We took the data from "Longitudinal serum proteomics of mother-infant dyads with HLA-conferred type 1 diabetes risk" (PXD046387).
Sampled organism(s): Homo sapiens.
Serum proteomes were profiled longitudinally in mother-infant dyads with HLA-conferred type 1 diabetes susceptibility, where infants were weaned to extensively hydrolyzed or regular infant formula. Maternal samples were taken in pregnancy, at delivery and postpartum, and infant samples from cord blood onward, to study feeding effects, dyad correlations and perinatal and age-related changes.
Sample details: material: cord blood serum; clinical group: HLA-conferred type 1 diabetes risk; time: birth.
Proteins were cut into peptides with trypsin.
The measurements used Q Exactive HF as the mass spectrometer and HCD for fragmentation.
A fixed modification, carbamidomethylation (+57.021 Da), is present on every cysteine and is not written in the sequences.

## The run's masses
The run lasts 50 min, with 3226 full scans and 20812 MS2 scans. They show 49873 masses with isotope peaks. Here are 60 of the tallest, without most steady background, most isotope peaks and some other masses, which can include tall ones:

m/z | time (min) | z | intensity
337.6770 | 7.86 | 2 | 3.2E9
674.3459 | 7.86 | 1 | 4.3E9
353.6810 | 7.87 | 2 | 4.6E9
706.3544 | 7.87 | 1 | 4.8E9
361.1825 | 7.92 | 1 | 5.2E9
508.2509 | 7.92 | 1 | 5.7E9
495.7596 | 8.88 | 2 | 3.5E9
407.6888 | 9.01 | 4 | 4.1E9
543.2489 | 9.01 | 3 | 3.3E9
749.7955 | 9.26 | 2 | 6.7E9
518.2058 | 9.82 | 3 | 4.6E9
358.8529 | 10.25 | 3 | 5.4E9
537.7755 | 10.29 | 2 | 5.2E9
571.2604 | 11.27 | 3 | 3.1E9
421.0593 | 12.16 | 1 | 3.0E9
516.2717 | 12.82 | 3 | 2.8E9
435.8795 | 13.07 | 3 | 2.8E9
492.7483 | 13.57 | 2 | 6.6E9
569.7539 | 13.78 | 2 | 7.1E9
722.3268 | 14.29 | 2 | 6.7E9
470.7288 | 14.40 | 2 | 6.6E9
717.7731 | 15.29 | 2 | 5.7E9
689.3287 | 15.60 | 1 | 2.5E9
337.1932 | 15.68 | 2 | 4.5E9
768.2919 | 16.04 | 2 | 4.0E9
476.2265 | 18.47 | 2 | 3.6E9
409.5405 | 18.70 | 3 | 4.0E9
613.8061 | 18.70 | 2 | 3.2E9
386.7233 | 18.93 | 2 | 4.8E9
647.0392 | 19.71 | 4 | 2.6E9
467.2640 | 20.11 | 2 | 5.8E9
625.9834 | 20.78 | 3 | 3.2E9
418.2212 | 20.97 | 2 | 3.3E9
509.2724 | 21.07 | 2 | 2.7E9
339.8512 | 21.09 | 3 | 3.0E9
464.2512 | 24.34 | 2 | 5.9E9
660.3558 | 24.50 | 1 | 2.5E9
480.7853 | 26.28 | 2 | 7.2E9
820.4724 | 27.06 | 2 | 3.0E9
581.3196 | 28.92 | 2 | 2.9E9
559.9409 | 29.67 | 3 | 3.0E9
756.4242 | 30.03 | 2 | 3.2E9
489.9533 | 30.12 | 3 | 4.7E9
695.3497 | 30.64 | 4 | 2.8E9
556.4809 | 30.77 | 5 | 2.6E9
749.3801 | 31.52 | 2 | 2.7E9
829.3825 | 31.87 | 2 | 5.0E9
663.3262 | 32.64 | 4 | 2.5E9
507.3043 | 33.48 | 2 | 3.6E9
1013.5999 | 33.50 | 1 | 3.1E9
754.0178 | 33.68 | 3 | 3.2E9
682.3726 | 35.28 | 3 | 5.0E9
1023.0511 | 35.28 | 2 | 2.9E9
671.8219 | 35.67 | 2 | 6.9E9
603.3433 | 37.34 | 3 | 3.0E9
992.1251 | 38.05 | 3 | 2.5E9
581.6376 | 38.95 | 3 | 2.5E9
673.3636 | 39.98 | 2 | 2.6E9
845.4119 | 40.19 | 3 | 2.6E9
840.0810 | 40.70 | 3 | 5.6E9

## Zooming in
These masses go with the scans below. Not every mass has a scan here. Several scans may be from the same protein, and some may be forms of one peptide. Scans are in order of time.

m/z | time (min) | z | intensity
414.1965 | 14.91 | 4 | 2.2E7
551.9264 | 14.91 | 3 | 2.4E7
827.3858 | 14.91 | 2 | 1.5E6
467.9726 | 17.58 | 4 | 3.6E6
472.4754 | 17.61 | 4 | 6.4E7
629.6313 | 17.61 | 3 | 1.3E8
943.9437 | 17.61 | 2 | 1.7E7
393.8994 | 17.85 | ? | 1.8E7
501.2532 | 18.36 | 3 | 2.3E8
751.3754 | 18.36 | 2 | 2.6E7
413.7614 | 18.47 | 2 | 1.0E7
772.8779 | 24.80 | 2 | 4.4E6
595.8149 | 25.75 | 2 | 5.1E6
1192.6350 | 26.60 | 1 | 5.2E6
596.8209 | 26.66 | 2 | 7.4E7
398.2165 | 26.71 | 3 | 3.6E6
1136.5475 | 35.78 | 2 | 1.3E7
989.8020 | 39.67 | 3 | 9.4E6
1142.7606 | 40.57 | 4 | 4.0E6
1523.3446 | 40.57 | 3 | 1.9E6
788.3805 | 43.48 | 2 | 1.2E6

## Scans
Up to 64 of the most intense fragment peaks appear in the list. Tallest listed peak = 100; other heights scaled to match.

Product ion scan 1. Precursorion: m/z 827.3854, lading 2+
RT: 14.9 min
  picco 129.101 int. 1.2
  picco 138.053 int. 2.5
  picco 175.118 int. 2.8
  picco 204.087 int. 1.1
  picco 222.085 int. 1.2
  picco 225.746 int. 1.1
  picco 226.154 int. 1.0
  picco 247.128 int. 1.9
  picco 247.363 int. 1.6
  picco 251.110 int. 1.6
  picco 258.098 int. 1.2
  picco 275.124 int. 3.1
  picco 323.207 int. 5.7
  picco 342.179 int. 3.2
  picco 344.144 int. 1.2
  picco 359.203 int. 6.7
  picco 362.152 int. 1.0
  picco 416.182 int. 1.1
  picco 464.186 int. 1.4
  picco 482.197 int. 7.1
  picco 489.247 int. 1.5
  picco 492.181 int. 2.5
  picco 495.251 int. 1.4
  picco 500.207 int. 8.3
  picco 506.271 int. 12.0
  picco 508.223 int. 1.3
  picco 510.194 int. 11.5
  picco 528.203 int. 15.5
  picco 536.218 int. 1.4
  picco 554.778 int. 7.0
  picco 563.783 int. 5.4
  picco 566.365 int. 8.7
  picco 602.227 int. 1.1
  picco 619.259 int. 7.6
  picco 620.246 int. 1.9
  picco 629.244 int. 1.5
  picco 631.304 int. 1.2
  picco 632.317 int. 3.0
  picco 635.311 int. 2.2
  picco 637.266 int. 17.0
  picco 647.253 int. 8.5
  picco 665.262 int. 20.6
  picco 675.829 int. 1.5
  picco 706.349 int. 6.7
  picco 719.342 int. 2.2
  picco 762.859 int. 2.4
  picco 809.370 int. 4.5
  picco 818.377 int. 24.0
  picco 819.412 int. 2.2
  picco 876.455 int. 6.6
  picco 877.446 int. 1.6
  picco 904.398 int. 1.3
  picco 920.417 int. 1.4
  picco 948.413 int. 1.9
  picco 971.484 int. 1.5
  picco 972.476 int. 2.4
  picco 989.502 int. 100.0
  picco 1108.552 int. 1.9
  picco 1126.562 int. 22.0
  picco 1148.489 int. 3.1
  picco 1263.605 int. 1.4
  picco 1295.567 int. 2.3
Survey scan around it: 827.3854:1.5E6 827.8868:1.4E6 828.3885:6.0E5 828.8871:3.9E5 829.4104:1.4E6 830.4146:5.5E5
Proposed peptide: ESSSHHP(ox)GIAEFPSR, strong
Peak annotations: 989.502 -> y9, 818.377 -> prec-H2O(2+), 1126.562 -> y10, 665.262 -> b6, 637.266 -> a6, 528.203 -> b5, 506.271 -> y4, 510.194 -> b5-H2O, 647.253 -> b6-H2O, 500.207 -> a5, 554.778 -> y10-H2O(2+), 359.203 -> y3, 706.349 -> y6, 876.455 -> y8, 563.783 -> y10(2+), 342.179 -> y3-NH3, 275.124 -> HH internal, 1148.489 -> b11, 632.317 -> y11(2+), 175.118 -> y1, 762.859 -> y14(2+), 972.476 -> y9-NH3, 1295.567 -> b12, 719.342 -> y13(2+), 635.311 -> y5, 948.413 -> b9, 1108.552 -> y10-H2O, 247.128 -> HH-CO internal, 675.829 -> y12(2+), 971.484 -> y9-H2O, 489.247 -> y4-NH3, 495.251 -> y9(2+), 920.417 -> a9, 631.304 -> P(ox)GIAEF internal

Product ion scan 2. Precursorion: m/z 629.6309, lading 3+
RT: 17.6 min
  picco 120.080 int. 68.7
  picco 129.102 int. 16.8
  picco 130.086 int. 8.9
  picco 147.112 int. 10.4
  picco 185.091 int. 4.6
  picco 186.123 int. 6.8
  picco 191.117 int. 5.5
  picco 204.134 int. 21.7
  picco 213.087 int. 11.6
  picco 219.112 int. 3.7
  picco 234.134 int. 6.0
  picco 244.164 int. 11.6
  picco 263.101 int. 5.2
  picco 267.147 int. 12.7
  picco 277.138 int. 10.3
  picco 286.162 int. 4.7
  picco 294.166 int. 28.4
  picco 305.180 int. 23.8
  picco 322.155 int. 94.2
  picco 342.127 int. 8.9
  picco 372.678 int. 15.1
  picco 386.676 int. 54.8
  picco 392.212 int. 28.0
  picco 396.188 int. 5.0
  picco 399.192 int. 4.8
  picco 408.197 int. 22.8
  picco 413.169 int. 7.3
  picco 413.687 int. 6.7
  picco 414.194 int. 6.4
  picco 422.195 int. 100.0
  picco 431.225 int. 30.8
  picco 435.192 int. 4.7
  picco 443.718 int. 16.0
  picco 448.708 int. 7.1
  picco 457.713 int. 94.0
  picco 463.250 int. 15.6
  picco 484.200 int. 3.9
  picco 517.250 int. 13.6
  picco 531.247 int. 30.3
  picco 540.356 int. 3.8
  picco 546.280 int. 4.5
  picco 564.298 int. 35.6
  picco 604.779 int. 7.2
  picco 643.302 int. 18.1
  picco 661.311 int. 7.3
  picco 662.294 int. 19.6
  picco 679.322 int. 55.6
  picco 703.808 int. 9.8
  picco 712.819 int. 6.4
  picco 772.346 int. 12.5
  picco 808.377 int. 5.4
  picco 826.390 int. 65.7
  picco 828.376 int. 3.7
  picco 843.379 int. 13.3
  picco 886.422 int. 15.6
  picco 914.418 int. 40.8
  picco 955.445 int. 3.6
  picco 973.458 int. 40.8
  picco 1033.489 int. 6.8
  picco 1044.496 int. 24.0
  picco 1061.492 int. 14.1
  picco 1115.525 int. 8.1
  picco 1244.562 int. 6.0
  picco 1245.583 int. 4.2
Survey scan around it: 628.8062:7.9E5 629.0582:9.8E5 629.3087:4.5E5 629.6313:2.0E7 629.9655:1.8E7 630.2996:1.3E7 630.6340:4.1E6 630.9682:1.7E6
Proposed peptide: HRHPDEAAFFDTASTGK, very strong
Peak annotations: 422.195 -> b7(2+), 322.155 -> b5(2+), 457.713 -> b8(2+), 120.080 -> imm(F), 826.390 -> y8, 679.322 -> y7, 386.676 -> b6(2+), 973.458 -> y9, 914.418 -> b8, 564.298 -> y6, 431.225 -> b3, 531.247 -> b9(2+), 294.166 -> b2, 392.212 -> y4, 1044.496 -> y10, 305.180 -> y3, 204.134 -> y2, 662.294 -> b11(2+), 643.302 -> b5, 129.102 -> y1-H2O, 886.422 -> a8, 463.250 -> y5, 1061.492 -> b9, 843.379 -> b7, 772.346 -> b6, 213.087 -> PD internal, 147.112 -> y1, 277.138 -> b2-NH3, 703.808 -> b12-H2O(2+), 130.086 -> y1-NH3, 342.127 -> PDE internal, 1115.525 -> y11, 661.311 -> y7-H2O, 604.779 -> b10(2+), 448.708 -> b8-H2O(2+), 1033.489 -> a9, 186.123 -> y2-H2O, 712.819 -> b12(2+), 414.194 -> b3-NH3, 1244.562 -> y12, 191.117 -> AF-CO internal, 808.377 -> y8-H2O, 263.101 -> FD internal, 185.091 -> PD-CO internal, 546.280 -> y6-H2O, 484.200 -> PDEAA internal, 219.112 -> AF internal, 955.445 -> y9-H2O

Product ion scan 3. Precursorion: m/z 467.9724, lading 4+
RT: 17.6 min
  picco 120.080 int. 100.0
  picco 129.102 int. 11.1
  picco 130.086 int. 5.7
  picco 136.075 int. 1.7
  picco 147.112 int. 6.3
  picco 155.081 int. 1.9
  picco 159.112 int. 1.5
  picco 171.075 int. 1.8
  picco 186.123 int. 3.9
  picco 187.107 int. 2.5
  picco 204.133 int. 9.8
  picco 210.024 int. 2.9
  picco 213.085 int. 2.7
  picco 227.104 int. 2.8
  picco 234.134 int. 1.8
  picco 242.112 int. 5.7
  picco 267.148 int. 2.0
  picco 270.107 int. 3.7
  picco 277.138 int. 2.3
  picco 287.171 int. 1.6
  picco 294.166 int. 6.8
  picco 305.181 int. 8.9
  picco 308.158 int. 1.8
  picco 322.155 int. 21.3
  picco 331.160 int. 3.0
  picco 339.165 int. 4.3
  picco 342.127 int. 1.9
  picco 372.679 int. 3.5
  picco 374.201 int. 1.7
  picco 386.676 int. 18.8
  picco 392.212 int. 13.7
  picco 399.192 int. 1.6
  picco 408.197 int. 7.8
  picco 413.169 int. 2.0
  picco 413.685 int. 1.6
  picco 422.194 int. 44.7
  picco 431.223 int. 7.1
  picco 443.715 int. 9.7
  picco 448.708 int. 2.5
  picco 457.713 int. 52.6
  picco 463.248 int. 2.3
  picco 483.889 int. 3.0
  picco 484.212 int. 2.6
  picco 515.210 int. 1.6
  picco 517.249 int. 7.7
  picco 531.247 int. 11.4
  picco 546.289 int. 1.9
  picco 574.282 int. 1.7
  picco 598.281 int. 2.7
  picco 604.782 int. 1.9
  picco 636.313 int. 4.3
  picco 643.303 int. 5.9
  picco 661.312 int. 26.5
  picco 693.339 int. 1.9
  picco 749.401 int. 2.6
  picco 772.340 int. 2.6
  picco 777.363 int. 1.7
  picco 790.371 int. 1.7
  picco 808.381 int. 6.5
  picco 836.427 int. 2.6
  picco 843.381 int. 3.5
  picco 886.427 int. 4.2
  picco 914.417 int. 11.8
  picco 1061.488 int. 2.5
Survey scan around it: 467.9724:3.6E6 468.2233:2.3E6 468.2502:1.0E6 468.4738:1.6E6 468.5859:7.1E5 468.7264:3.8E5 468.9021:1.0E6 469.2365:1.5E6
Relative to scan 2, the neutral mass is about 18.01 Da lighter. The peaks in common include scan 2's b9, b9(2+), b10(2+), y1, y2, y3, y4 and y5. Moved by the same mass: that scan's y6 to 546.289, y7 to 661.312, y8 to 808.381.
Proposed peptide: HRHPDEAAFFDT(-h2o)ASTGK, weak; else HRHPDEAAFFD(-h2o)TASTGK, very weak
Positional isomers that this scan does not fully resolve.
Peak annotations, taking the likeliest candidate: 120.080 -> imm(F), 457.713 -> b8(2+), 422.194 -> b7(2+), 661.312 -> y7, 322.155 -> b5(2+), 386.676 -> b6(2+), 392.212 -> y4, 914.417 -> b8, 531.247 -> b9(2+), 129.102 -> y1-H2O, 204.133 -> y2, 305.181 -> y3, 431.223 -> b3, 294.166 -> b2, 808.381 -> y8, 147.112 -> y1, 643.303 -> b5, 242.112 -> T(-h2o)AS internal, 130.086 -> y1-NH3, 886.427 -> a8, 186.123 -> y2-H2O, 270.107 -> DT(-h2o)A internal, 843.381 -> b7, 331.160 -> y7(2+), 213.085 -> PD internal, 772.340 -> b6, 1061.488 -> b9, 187.107 -> y2-NH3, 448.708 -> b8-H2O(2+), 277.138 -> b2-NH3, 463.248 -> y5, 342.127 -> PDE internal, 155.081 -> T(-h2o)A internal, 604.782 -> b10(2+), 546.289 -> y6, 790.371 -> y8-H2O, 374.201 -> y4-H2O, 287.171 -> y3-H2O, 413.685 -> b7-NH3(2+)

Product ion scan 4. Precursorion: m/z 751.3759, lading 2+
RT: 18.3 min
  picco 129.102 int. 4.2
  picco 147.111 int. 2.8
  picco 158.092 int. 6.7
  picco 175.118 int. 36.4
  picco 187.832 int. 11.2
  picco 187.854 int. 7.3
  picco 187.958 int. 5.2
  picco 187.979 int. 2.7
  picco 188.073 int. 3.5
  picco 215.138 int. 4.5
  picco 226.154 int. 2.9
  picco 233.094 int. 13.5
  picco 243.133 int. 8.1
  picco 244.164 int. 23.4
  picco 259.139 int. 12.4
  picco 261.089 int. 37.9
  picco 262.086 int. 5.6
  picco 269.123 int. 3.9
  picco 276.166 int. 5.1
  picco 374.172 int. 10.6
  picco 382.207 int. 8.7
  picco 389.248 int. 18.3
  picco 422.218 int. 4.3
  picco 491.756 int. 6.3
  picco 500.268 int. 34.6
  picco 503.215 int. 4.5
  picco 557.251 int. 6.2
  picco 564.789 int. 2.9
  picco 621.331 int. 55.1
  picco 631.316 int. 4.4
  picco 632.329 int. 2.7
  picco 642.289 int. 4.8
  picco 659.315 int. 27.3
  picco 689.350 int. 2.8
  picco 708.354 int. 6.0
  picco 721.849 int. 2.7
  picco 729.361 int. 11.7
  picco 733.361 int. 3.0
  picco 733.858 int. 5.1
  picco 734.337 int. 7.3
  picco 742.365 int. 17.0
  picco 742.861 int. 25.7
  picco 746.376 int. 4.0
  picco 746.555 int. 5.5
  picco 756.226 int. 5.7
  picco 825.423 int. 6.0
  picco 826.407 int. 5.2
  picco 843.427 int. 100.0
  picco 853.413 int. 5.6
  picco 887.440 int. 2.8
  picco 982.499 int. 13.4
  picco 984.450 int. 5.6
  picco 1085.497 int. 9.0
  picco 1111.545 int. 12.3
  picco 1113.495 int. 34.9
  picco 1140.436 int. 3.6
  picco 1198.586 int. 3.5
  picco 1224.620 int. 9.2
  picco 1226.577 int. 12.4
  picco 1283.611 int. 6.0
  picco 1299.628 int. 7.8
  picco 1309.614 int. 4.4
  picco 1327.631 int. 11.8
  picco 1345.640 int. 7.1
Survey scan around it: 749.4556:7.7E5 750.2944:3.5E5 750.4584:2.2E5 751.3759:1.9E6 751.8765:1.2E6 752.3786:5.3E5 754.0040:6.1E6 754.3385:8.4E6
Proposed peptide: MELERPGGNEITR, very strong
Peak annotations: 843.427 -> y8, 621.331 -> y11(2+), 261.089 -> b2, 175.118 -> y1, 1113.495 -> b10, 500.268 -> y9(2+), 659.315 -> b5, 742.861 -> prec-NH3(2+), 389.248 -> y3, 742.365 -> prec-H2O(2+), 233.094 -> a2, 982.499 -> y9-NH3, 259.139 -> y2-NH3, 1226.577 -> b11, 1111.545 -> y10-NH3, 1327.631 -> b12, 374.172 -> b3, 1224.620 -> y11-NH3, 1085.497 -> a10, 243.133 -> EL internal, 1299.628 -> a12, 158.092 -> y1-NH3, 491.756 -> y9-NH3(2+), 557.251 -> b10(2+), 825.423 -> y8-H2O, 984.450 -> b9, 826.407 -> y8-NH3, 276.166 -> y2, 642.289 -> b5-NH3, 215.138 -> IT internal, 503.215 -> b4, 1309.614 -> b12-H2O, 422.218 -> y8(2+), 746.376 -> y7, 1198.586 -> a11, 564.789 -> y10(2+), 689.350 -> y6, 632.329 -> y5

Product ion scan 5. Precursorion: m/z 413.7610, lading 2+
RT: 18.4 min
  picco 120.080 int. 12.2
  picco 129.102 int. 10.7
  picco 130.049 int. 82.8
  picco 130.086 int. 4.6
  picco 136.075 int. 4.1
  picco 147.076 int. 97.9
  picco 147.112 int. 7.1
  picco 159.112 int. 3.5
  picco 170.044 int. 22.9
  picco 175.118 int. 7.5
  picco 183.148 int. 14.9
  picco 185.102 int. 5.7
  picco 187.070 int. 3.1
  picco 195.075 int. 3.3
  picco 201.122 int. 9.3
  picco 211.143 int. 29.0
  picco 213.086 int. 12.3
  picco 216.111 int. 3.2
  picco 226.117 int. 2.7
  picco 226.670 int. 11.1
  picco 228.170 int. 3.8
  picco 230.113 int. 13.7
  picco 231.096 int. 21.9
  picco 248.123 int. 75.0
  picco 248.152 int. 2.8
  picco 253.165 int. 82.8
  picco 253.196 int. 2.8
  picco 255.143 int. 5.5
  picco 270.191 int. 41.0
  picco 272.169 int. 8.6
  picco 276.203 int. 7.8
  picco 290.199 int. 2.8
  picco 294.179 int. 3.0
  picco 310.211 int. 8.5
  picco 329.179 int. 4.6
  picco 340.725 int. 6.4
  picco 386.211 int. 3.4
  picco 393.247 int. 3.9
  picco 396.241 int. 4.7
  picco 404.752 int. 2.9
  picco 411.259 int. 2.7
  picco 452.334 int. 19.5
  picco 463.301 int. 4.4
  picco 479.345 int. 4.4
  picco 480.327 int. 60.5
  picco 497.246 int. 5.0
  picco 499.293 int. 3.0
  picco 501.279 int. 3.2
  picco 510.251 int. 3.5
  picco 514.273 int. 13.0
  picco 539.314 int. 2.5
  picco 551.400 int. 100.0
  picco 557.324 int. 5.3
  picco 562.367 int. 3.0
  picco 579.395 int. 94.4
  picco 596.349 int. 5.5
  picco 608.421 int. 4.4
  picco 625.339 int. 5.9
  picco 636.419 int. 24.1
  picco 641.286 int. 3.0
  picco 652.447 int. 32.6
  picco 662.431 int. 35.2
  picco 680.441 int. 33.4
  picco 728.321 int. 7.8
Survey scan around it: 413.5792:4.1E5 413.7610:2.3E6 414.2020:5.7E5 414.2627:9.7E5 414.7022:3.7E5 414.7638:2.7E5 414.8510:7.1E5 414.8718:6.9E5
Proposed peptide: IRPLVTQ, strong
Peak annotations: 551.400 -> a5, 147.076 -> y1, 579.395 -> b5, 130.049 -> y1-NH3, 253.165 -> b2-NH3, 248.123 -> y2, 480.327 -> b4, 270.191 -> b2, 662.431 -> b6-H2O, 680.441 -> b6, 652.447 -> a6, 211.143 -> PL internal, 231.096 -> y2-NH3, 452.334 -> a4, 183.148 -> PL-CO internal, 230.113 -> y2-H2O, 201.122 -> VT internal, 310.211 -> PLV internal, 340.725 -> b6(2+), 557.324 -> y5, 329.179 -> y3-H2O, 463.301 -> b4-NH3, 562.367 -> b5-NH3, 404.752 -> prec-H2O(2+), 290.199 -> b5(2+), 411.259 -> PLVT internal, 539.314 -> y5-H2O

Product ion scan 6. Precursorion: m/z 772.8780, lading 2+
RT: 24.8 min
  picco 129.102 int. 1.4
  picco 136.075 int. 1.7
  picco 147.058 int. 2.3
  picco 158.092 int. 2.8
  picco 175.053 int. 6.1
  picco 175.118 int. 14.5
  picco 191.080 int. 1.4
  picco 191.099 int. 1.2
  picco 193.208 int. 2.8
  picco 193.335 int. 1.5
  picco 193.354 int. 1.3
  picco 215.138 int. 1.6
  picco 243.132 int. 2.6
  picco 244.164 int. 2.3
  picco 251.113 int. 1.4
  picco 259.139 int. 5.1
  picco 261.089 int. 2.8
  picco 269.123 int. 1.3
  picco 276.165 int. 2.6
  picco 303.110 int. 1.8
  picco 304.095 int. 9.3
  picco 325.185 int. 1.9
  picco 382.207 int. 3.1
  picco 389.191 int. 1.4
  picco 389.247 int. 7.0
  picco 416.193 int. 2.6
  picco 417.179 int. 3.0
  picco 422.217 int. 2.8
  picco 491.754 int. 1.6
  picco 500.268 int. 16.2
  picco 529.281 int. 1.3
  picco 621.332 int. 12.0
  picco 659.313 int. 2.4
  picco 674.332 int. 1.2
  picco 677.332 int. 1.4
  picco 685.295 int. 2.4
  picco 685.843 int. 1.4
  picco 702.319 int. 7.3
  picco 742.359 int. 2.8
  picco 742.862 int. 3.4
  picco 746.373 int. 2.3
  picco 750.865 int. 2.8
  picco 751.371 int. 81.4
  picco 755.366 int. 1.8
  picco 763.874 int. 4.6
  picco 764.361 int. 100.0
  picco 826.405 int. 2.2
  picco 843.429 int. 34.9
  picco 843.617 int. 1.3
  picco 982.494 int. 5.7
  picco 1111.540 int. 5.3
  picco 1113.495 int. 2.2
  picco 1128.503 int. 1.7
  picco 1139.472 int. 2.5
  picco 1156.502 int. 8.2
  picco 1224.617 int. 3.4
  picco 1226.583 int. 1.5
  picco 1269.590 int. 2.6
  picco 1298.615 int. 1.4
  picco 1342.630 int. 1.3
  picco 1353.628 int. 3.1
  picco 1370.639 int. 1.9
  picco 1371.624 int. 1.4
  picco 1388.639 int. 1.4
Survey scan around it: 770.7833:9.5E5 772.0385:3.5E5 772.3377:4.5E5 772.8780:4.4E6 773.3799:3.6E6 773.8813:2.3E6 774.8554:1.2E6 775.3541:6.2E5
Relative to scan 4, this peptide measures about 43.00 Da heavier. The peaks in common include scan 4's y1, y2, y3, y7, y8, y8(2+), y9(2+) and y11(2+). Moved by the same mass: scan 4's b2 to 304.095, b3 to 417.179, b5 to 702.319, b10 to 1156.502, b11 to 1269.590.
Proposed peptide: (carb)-MELERPGGNEITR, strong
Peak annotations: 764.361 -> prec-NH3(2+), 843.429 -> y8, 500.268 -> y9(2+), 175.118 -> y1, 621.332 -> y11(2+), 304.095 -> b2, 1156.502 -> b10, 702.319 -> b5, 389.247 -> y3, 175.053 -> b1, 982.494 -> y9-NH3, 1111.540 -> y10-NH3, 259.139 -> y2-NH3, 763.874 -> prec-H2O(2+), 1224.617 -> y11-NH3, 417.179 -> b3, 422.217 -> y8(2+), 158.092 -> y1-NH3, 1269.590 -> b11, 276.165 -> y2, 243.132 -> EL internal, 1139.472 -> b10-NH3, 685.295 -> b5-NH3, 147.058 -> a1, 746.373 -> y7, 826.405 -> y8-NH3, 1370.639 -> b12, 1128.503 -> a10, 491.754 -> y9-NH3(2+), 215.138 -> IT internal, 677.332 -> y12-NH3(2+), 685.843 -> y12(2+), 1342.630 -> a12

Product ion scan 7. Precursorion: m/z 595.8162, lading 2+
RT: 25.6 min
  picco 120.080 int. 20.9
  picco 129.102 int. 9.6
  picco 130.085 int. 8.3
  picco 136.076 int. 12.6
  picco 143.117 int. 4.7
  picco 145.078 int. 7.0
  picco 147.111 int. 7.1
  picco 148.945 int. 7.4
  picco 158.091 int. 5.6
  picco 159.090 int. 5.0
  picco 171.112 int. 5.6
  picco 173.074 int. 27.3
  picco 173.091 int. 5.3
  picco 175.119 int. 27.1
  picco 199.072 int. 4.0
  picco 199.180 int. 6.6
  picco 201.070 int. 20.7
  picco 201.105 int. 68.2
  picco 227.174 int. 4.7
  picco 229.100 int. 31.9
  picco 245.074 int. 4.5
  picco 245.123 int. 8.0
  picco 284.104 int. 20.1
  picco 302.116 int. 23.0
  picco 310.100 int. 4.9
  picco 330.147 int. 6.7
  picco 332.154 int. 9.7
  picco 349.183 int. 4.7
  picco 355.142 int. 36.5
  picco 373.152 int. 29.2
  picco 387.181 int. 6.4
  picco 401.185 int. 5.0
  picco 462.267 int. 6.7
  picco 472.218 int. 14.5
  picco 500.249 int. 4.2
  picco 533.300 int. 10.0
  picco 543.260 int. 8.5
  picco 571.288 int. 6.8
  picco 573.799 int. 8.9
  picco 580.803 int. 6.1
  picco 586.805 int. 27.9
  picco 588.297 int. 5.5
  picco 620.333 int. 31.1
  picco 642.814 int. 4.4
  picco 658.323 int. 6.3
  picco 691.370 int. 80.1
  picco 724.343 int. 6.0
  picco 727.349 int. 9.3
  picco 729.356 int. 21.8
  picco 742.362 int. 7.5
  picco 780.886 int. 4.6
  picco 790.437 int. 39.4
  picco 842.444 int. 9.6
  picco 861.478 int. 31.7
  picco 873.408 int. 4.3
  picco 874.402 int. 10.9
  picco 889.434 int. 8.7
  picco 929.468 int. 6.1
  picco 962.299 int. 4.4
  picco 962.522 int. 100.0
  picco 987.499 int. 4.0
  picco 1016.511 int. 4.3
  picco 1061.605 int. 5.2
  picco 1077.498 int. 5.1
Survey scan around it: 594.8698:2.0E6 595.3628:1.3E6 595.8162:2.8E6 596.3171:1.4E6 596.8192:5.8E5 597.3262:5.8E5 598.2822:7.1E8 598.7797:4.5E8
Proposed peptide: no reliable match

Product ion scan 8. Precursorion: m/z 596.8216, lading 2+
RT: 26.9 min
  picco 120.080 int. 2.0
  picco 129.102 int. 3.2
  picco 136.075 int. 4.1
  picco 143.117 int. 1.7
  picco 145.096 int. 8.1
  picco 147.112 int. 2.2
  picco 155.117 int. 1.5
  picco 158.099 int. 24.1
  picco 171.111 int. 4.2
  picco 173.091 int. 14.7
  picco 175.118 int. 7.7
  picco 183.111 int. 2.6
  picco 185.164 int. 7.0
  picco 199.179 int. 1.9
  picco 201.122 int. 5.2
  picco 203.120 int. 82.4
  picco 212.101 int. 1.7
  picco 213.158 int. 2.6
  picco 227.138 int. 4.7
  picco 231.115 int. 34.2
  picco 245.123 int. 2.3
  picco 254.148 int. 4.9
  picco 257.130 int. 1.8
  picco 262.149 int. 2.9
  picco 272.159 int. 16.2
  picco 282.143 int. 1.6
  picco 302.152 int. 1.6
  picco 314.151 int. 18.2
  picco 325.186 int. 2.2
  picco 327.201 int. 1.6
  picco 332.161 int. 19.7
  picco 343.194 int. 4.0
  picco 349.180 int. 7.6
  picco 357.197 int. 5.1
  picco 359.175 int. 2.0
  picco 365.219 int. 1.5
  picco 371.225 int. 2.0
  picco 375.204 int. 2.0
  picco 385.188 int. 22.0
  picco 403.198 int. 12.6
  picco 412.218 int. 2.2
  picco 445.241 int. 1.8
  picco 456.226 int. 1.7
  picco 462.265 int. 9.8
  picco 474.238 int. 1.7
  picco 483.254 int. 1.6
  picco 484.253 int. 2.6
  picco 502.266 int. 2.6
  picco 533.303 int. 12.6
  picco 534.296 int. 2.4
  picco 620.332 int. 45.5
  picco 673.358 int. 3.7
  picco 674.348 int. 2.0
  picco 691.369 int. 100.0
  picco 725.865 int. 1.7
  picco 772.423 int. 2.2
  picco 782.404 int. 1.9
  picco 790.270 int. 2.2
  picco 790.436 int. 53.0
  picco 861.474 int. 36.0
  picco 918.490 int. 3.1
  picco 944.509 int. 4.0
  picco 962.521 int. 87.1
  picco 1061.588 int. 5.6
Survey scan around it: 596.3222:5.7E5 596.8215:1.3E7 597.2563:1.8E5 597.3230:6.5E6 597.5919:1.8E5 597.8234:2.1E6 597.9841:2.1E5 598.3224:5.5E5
Proposed peptide: MVTAVASALSSR, very strong
Peak annotations: 691.369 -> y7, 962.521 -> y10, 203.120 -> a2, 790.436 -> y8, 620.332 -> y6, 861.474 -> y9, 231.115 -> b2, 385.188 -> b4-H2O, 332.161 -> b3, 314.151 -> b3-H2O, 272.159 -> VTA internal, 173.091 -> TA internal, 533.303 -> y5, 403.198 -> b4, 462.265 -> y4, 145.096 -> TA-CO internal, 175.118 -> y1, 349.180 -> y3, 1061.588 -> y11, 201.122 -> VT internal, 254.148 -> VTA-H2O internal, 171.111 -> AV internal, 944.509 -> y10-H2O, 343.194 -> TAVA internal, 673.358 -> y7-H2O, 262.149 -> y2, 484.253 -> b5-H2O, 502.266 -> b5, 183.111 -> VT-H2O internal, 245.123 -> y2-NH3, 772.423 -> y8-H2O, 371.225 -> VTAV internal, 375.204 -> a4, 674.348 -> y7-NH3, 445.241 -> y4-NH3, 143.117 -> AV-CO internal

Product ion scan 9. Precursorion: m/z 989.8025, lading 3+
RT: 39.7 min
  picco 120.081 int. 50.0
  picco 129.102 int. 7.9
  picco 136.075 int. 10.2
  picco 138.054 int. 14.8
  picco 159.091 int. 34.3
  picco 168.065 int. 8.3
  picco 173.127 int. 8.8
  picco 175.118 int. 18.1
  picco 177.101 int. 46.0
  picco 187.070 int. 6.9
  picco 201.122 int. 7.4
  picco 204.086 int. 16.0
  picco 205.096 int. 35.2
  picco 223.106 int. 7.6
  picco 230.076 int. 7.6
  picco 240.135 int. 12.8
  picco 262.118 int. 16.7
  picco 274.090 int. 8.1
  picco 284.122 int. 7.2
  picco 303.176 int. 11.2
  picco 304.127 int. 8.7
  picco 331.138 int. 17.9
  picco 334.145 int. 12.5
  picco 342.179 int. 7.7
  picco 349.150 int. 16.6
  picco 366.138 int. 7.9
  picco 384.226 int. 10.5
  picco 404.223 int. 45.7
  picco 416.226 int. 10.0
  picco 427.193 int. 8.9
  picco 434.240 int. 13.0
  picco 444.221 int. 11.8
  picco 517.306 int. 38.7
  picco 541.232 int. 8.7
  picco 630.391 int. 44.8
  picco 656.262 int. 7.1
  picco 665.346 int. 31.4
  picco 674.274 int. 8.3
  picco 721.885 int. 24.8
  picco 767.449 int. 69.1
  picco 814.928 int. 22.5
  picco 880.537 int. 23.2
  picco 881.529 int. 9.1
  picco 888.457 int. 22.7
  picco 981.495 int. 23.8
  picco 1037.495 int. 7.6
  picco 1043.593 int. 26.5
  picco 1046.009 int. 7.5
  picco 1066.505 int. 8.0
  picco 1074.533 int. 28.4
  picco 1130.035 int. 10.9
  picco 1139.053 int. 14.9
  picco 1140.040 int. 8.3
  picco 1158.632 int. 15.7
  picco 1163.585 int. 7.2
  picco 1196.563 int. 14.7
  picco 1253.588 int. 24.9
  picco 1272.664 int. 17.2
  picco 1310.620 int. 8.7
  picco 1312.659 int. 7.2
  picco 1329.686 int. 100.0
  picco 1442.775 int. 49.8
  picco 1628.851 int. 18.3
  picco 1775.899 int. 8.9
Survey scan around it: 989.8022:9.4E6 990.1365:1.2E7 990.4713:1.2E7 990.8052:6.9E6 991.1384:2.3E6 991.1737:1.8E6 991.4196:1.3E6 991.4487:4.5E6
Proposed peptide: GFGSLNDEGEGEFWLGNDYLHLLTQR, very strong
Peak annotations: 1329.686 -> y11, 767.449 -> y6, 120.081 -> imm(F), 1442.775 -> y12, 177.101 -> a2, 404.223 -> y3, 630.391 -> y5, 517.306 -> y4, 205.096 -> b2, 159.091 -> imm(W), 665.346 -> y11(2+), 1074.533 -> y18(2+), 1043.593 -> y8, 1253.588 -> y21(2+), 721.885 -> y12(2+), 981.495 -> y16(2+), 880.537 -> y7, 888.457 -> y14(2+), 814.928 -> y13(2+), 1628.851 -> y13, 175.118 -> y1, 331.138 -> b4-H2O, 1272.664 -> y10, 262.118 -> b3, 349.150 -> b4, 1158.632 -> y9, 1139.053 -> y19(2+), 1196.563 -> y20(2+), 444.221 -> b5-H2O, 303.176 -> y2, 1130.035 -> y19-H2O(2+), 384.226 -> y6(2+), 136.075 -> imm(Y), 1775.899 -> y14, 173.127 -> SL-CO internal, 674.274 -> b7-NH3, 230.076 -> ND internal, 1037.495 -> y17-NH3(2+), 1046.009 -> y17(2+), 201.122 -> SL internal, 1312.659 -> y11-NH3, 187.070 -> EG internal

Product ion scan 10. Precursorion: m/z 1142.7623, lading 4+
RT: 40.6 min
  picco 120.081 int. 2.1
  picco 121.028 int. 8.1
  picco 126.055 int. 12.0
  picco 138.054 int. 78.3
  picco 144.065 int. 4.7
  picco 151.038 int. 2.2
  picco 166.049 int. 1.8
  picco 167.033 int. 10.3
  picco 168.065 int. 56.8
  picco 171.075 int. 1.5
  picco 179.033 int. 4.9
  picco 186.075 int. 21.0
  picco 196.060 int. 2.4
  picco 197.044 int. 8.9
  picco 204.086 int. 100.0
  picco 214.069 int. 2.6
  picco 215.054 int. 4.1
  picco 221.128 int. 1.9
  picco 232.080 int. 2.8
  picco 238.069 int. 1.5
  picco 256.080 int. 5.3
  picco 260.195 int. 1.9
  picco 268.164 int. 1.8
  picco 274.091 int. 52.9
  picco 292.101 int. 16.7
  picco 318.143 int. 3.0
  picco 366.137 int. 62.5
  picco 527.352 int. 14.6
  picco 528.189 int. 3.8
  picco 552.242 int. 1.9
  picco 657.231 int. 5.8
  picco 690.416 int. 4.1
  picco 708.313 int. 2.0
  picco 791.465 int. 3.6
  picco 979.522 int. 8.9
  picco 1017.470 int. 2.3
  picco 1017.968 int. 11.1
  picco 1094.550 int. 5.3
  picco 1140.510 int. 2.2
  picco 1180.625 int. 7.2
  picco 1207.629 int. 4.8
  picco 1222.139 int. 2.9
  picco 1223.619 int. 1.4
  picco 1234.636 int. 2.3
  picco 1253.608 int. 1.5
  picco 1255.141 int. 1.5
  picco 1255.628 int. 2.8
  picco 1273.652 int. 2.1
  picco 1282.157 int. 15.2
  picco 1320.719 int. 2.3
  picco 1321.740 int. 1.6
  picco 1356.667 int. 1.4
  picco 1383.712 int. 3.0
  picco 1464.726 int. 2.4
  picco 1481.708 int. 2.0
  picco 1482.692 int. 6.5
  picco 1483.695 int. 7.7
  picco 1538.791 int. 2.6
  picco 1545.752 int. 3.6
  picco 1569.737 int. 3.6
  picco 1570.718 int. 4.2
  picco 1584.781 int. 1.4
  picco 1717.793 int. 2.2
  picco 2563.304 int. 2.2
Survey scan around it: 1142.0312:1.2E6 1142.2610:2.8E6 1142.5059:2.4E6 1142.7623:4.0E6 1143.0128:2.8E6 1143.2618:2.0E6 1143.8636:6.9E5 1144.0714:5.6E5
Proposed peptide: KAFITNFSMIIDGMTYPGIIK with an N-glycan of about 2206 Da, composition not settled, taking the precursor as the M+2 isotope peak, strong
Peak annotations: 204.086 -> ox HexNAc, 138.054 -> ox HexNAc fragment, 366.137 -> ox HexHexNAc, 168.065 -> ox HexNAc-2H2O, 274.091 -> ox NeuAc-H2O, 186.075 -> ox HexNAc-H2O, 292.101 -> ox NeuAc, 1282.157 -> Y1(2+), 527.352 -> y5, 979.522 -> y9, 1180.625 -> Y0(2+), 657.231 -> ox HexHexNAcNeuAc, 1094.550 -> y10, 1207.629 -> y11, 144.065 -> ox HexNAc fragment, 690.416 -> y6, 528.189 -> ox Hex2HexNAc, 1545.752 -> Y4(2+), 791.465 -> y7, 318.143 -> YPG internal, 1383.712 -> Y2(2+), 1538.791 -> y14, 1464.726 -> Y3(2+), 1320.719 -> y12, 2563.304 -> Y1, 120.081 -> imm(F), 260.195 -> y2, 268.164 -> PGI internal

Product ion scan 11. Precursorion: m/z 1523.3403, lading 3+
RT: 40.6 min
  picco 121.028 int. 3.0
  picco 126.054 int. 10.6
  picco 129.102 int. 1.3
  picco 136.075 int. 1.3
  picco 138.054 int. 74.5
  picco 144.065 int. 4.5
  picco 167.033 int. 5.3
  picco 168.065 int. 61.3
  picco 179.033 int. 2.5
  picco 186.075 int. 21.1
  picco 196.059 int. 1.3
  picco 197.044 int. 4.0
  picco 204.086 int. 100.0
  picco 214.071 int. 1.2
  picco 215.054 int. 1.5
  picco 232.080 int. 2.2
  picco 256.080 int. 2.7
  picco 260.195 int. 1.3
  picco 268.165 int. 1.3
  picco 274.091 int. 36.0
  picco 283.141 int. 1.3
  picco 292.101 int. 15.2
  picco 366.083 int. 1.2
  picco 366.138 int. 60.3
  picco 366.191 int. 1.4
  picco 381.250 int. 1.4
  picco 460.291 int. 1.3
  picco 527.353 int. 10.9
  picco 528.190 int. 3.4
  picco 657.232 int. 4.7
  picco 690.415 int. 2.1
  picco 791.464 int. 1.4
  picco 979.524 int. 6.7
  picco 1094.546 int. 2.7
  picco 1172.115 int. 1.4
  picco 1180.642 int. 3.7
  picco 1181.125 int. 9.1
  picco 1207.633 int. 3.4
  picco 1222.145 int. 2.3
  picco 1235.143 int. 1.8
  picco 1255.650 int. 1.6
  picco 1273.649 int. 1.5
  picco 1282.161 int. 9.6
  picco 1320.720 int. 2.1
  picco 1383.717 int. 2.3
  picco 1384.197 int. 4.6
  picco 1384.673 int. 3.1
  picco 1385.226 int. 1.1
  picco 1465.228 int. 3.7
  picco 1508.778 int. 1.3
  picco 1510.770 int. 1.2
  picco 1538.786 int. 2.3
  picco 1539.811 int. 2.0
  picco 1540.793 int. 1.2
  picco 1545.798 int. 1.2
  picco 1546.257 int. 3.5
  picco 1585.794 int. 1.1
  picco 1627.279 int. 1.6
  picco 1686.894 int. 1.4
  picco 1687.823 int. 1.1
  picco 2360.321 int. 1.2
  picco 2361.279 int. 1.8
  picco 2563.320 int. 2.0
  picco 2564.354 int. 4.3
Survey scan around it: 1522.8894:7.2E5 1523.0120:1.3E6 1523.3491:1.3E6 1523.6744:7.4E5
Proposed peptide: none found

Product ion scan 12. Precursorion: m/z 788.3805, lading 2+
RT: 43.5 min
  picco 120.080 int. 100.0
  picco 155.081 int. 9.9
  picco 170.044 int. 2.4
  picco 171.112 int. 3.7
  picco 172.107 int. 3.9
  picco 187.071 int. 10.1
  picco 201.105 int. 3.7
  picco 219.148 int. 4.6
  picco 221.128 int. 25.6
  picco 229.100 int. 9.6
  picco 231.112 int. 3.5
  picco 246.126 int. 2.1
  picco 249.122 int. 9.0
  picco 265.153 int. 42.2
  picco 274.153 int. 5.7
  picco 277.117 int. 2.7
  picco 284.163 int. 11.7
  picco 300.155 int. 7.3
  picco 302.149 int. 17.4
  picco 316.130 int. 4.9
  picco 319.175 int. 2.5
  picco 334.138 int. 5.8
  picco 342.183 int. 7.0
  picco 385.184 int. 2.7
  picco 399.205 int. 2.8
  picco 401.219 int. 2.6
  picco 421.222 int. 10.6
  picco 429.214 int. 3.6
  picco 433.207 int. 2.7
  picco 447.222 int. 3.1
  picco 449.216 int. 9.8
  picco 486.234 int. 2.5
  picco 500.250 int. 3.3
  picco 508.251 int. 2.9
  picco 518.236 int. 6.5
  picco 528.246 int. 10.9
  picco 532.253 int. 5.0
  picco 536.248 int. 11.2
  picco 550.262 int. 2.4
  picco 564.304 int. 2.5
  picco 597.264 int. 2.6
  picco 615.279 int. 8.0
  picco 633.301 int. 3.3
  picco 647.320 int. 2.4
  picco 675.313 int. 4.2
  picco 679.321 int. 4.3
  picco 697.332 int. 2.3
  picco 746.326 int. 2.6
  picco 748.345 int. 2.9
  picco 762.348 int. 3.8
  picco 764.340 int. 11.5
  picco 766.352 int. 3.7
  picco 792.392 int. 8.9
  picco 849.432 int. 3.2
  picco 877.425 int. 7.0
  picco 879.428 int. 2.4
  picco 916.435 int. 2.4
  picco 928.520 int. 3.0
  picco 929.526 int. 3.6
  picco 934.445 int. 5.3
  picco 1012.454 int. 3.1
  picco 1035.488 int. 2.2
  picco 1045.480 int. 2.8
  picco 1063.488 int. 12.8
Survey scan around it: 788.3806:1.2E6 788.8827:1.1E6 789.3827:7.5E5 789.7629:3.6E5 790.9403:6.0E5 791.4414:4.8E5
Proposed peptide: TFPGFFSPMLGEFV, strong
Peak annotations: 120.080 -> imm(F), 265.153 -> y2, 221.128 -> a2, 302.149 -> FPG internal, 536.248 -> PGFFS internal, 528.246 -> PMLGE internal, 187.071 -> GE internal, 155.081 -> PG internal, 449.216 -> FPGF internal, 229.100 -> PM internal, 249.122 -> b2, 792.392 -> y7, 300.155 -> LGE internal, 342.183 -> PML internal, 334.138 -> GEF internal, 532.253 -> b5-H2O, 316.130 -> SPM internal, 679.321 -> b6-H2O, 675.313 -> PMLGEF internal, 766.352 -> b7-H2O, 201.105 -> PM-CO internal, 171.112 -> LG internal, 429.214 -> SPML internal, 231.112 -> b2-H2O, 633.301 -> PGFFSP internal, 1012.454 -> b9, 447.222 -> LGEF internal, 399.205 -> PMLG internal, 277.117 -> EF internal, 433.207 -> y4-H2O, 385.184 -> b4-H2O, 564.304 -> y5, 550.262 -> b5, 879.428 -> y8, 697.332 -> b6

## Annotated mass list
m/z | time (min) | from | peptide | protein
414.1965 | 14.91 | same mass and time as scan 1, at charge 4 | ESSSHHP(ox)GIAEFPSR | FGA
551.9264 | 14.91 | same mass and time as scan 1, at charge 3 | ESSSHHP(ox)GIAEFPSR | FGA
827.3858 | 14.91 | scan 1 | ESSSHHP(ox)GIAEFPSR | FGA
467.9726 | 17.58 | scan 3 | HRHPDEAAFFDT(-h2o)ASTGK (site uncertain) | FGA
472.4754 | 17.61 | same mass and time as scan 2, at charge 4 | HRHPDEAAFFDTASTGK | FGA
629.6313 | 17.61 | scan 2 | HRHPDEAAFFDTASTGK | FGA
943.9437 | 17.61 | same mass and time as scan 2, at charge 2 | HRHPDEAAFFDTASTGK | FGA
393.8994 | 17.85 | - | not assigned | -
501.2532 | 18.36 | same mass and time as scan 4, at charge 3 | MELERPGGNEITR | FGA
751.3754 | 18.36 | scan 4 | MELERPGGNEITR | FGA
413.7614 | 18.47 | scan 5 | IRPLVTQ | FGA
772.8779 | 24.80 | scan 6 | (carb)-MELERPGGNEITR | FGA
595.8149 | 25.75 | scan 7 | not assigned | -
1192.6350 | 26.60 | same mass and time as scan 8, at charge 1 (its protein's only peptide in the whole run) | MVTAVASALSSR | HBG1 (or a close relative) (rests on one peptide)
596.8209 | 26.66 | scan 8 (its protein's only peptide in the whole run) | MVTAVASALSSR | HBG1 (or a close relative) (rests on one peptide)
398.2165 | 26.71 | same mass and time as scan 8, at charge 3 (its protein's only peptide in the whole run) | MVTAVASALSSR | HBG1 (or a close relative) (rests on one peptide)
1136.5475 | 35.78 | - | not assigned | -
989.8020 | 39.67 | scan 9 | GFGSLNDEGEGEFWLGNDYLHLLTQR | FGA
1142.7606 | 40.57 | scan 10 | KAFITNFSMIIDGMTYPGIIK with an N-glycan of about 2206 Da, composition not settled, taking the precursor as the M+2 isotope peak | ITIH4
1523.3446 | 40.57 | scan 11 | not assigned | -
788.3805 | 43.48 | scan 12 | TFPGFFSPMLGEFV | FGA

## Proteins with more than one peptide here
- Scans 1, 2, 3, 4, 5, 6, 9 and 12: 6 peptides of Fibrinogen alpha chain (FGA, P02671). These scans cover residues 259-271, 511-541, 559-573, 695-720 and 860-866 of its 866 residues.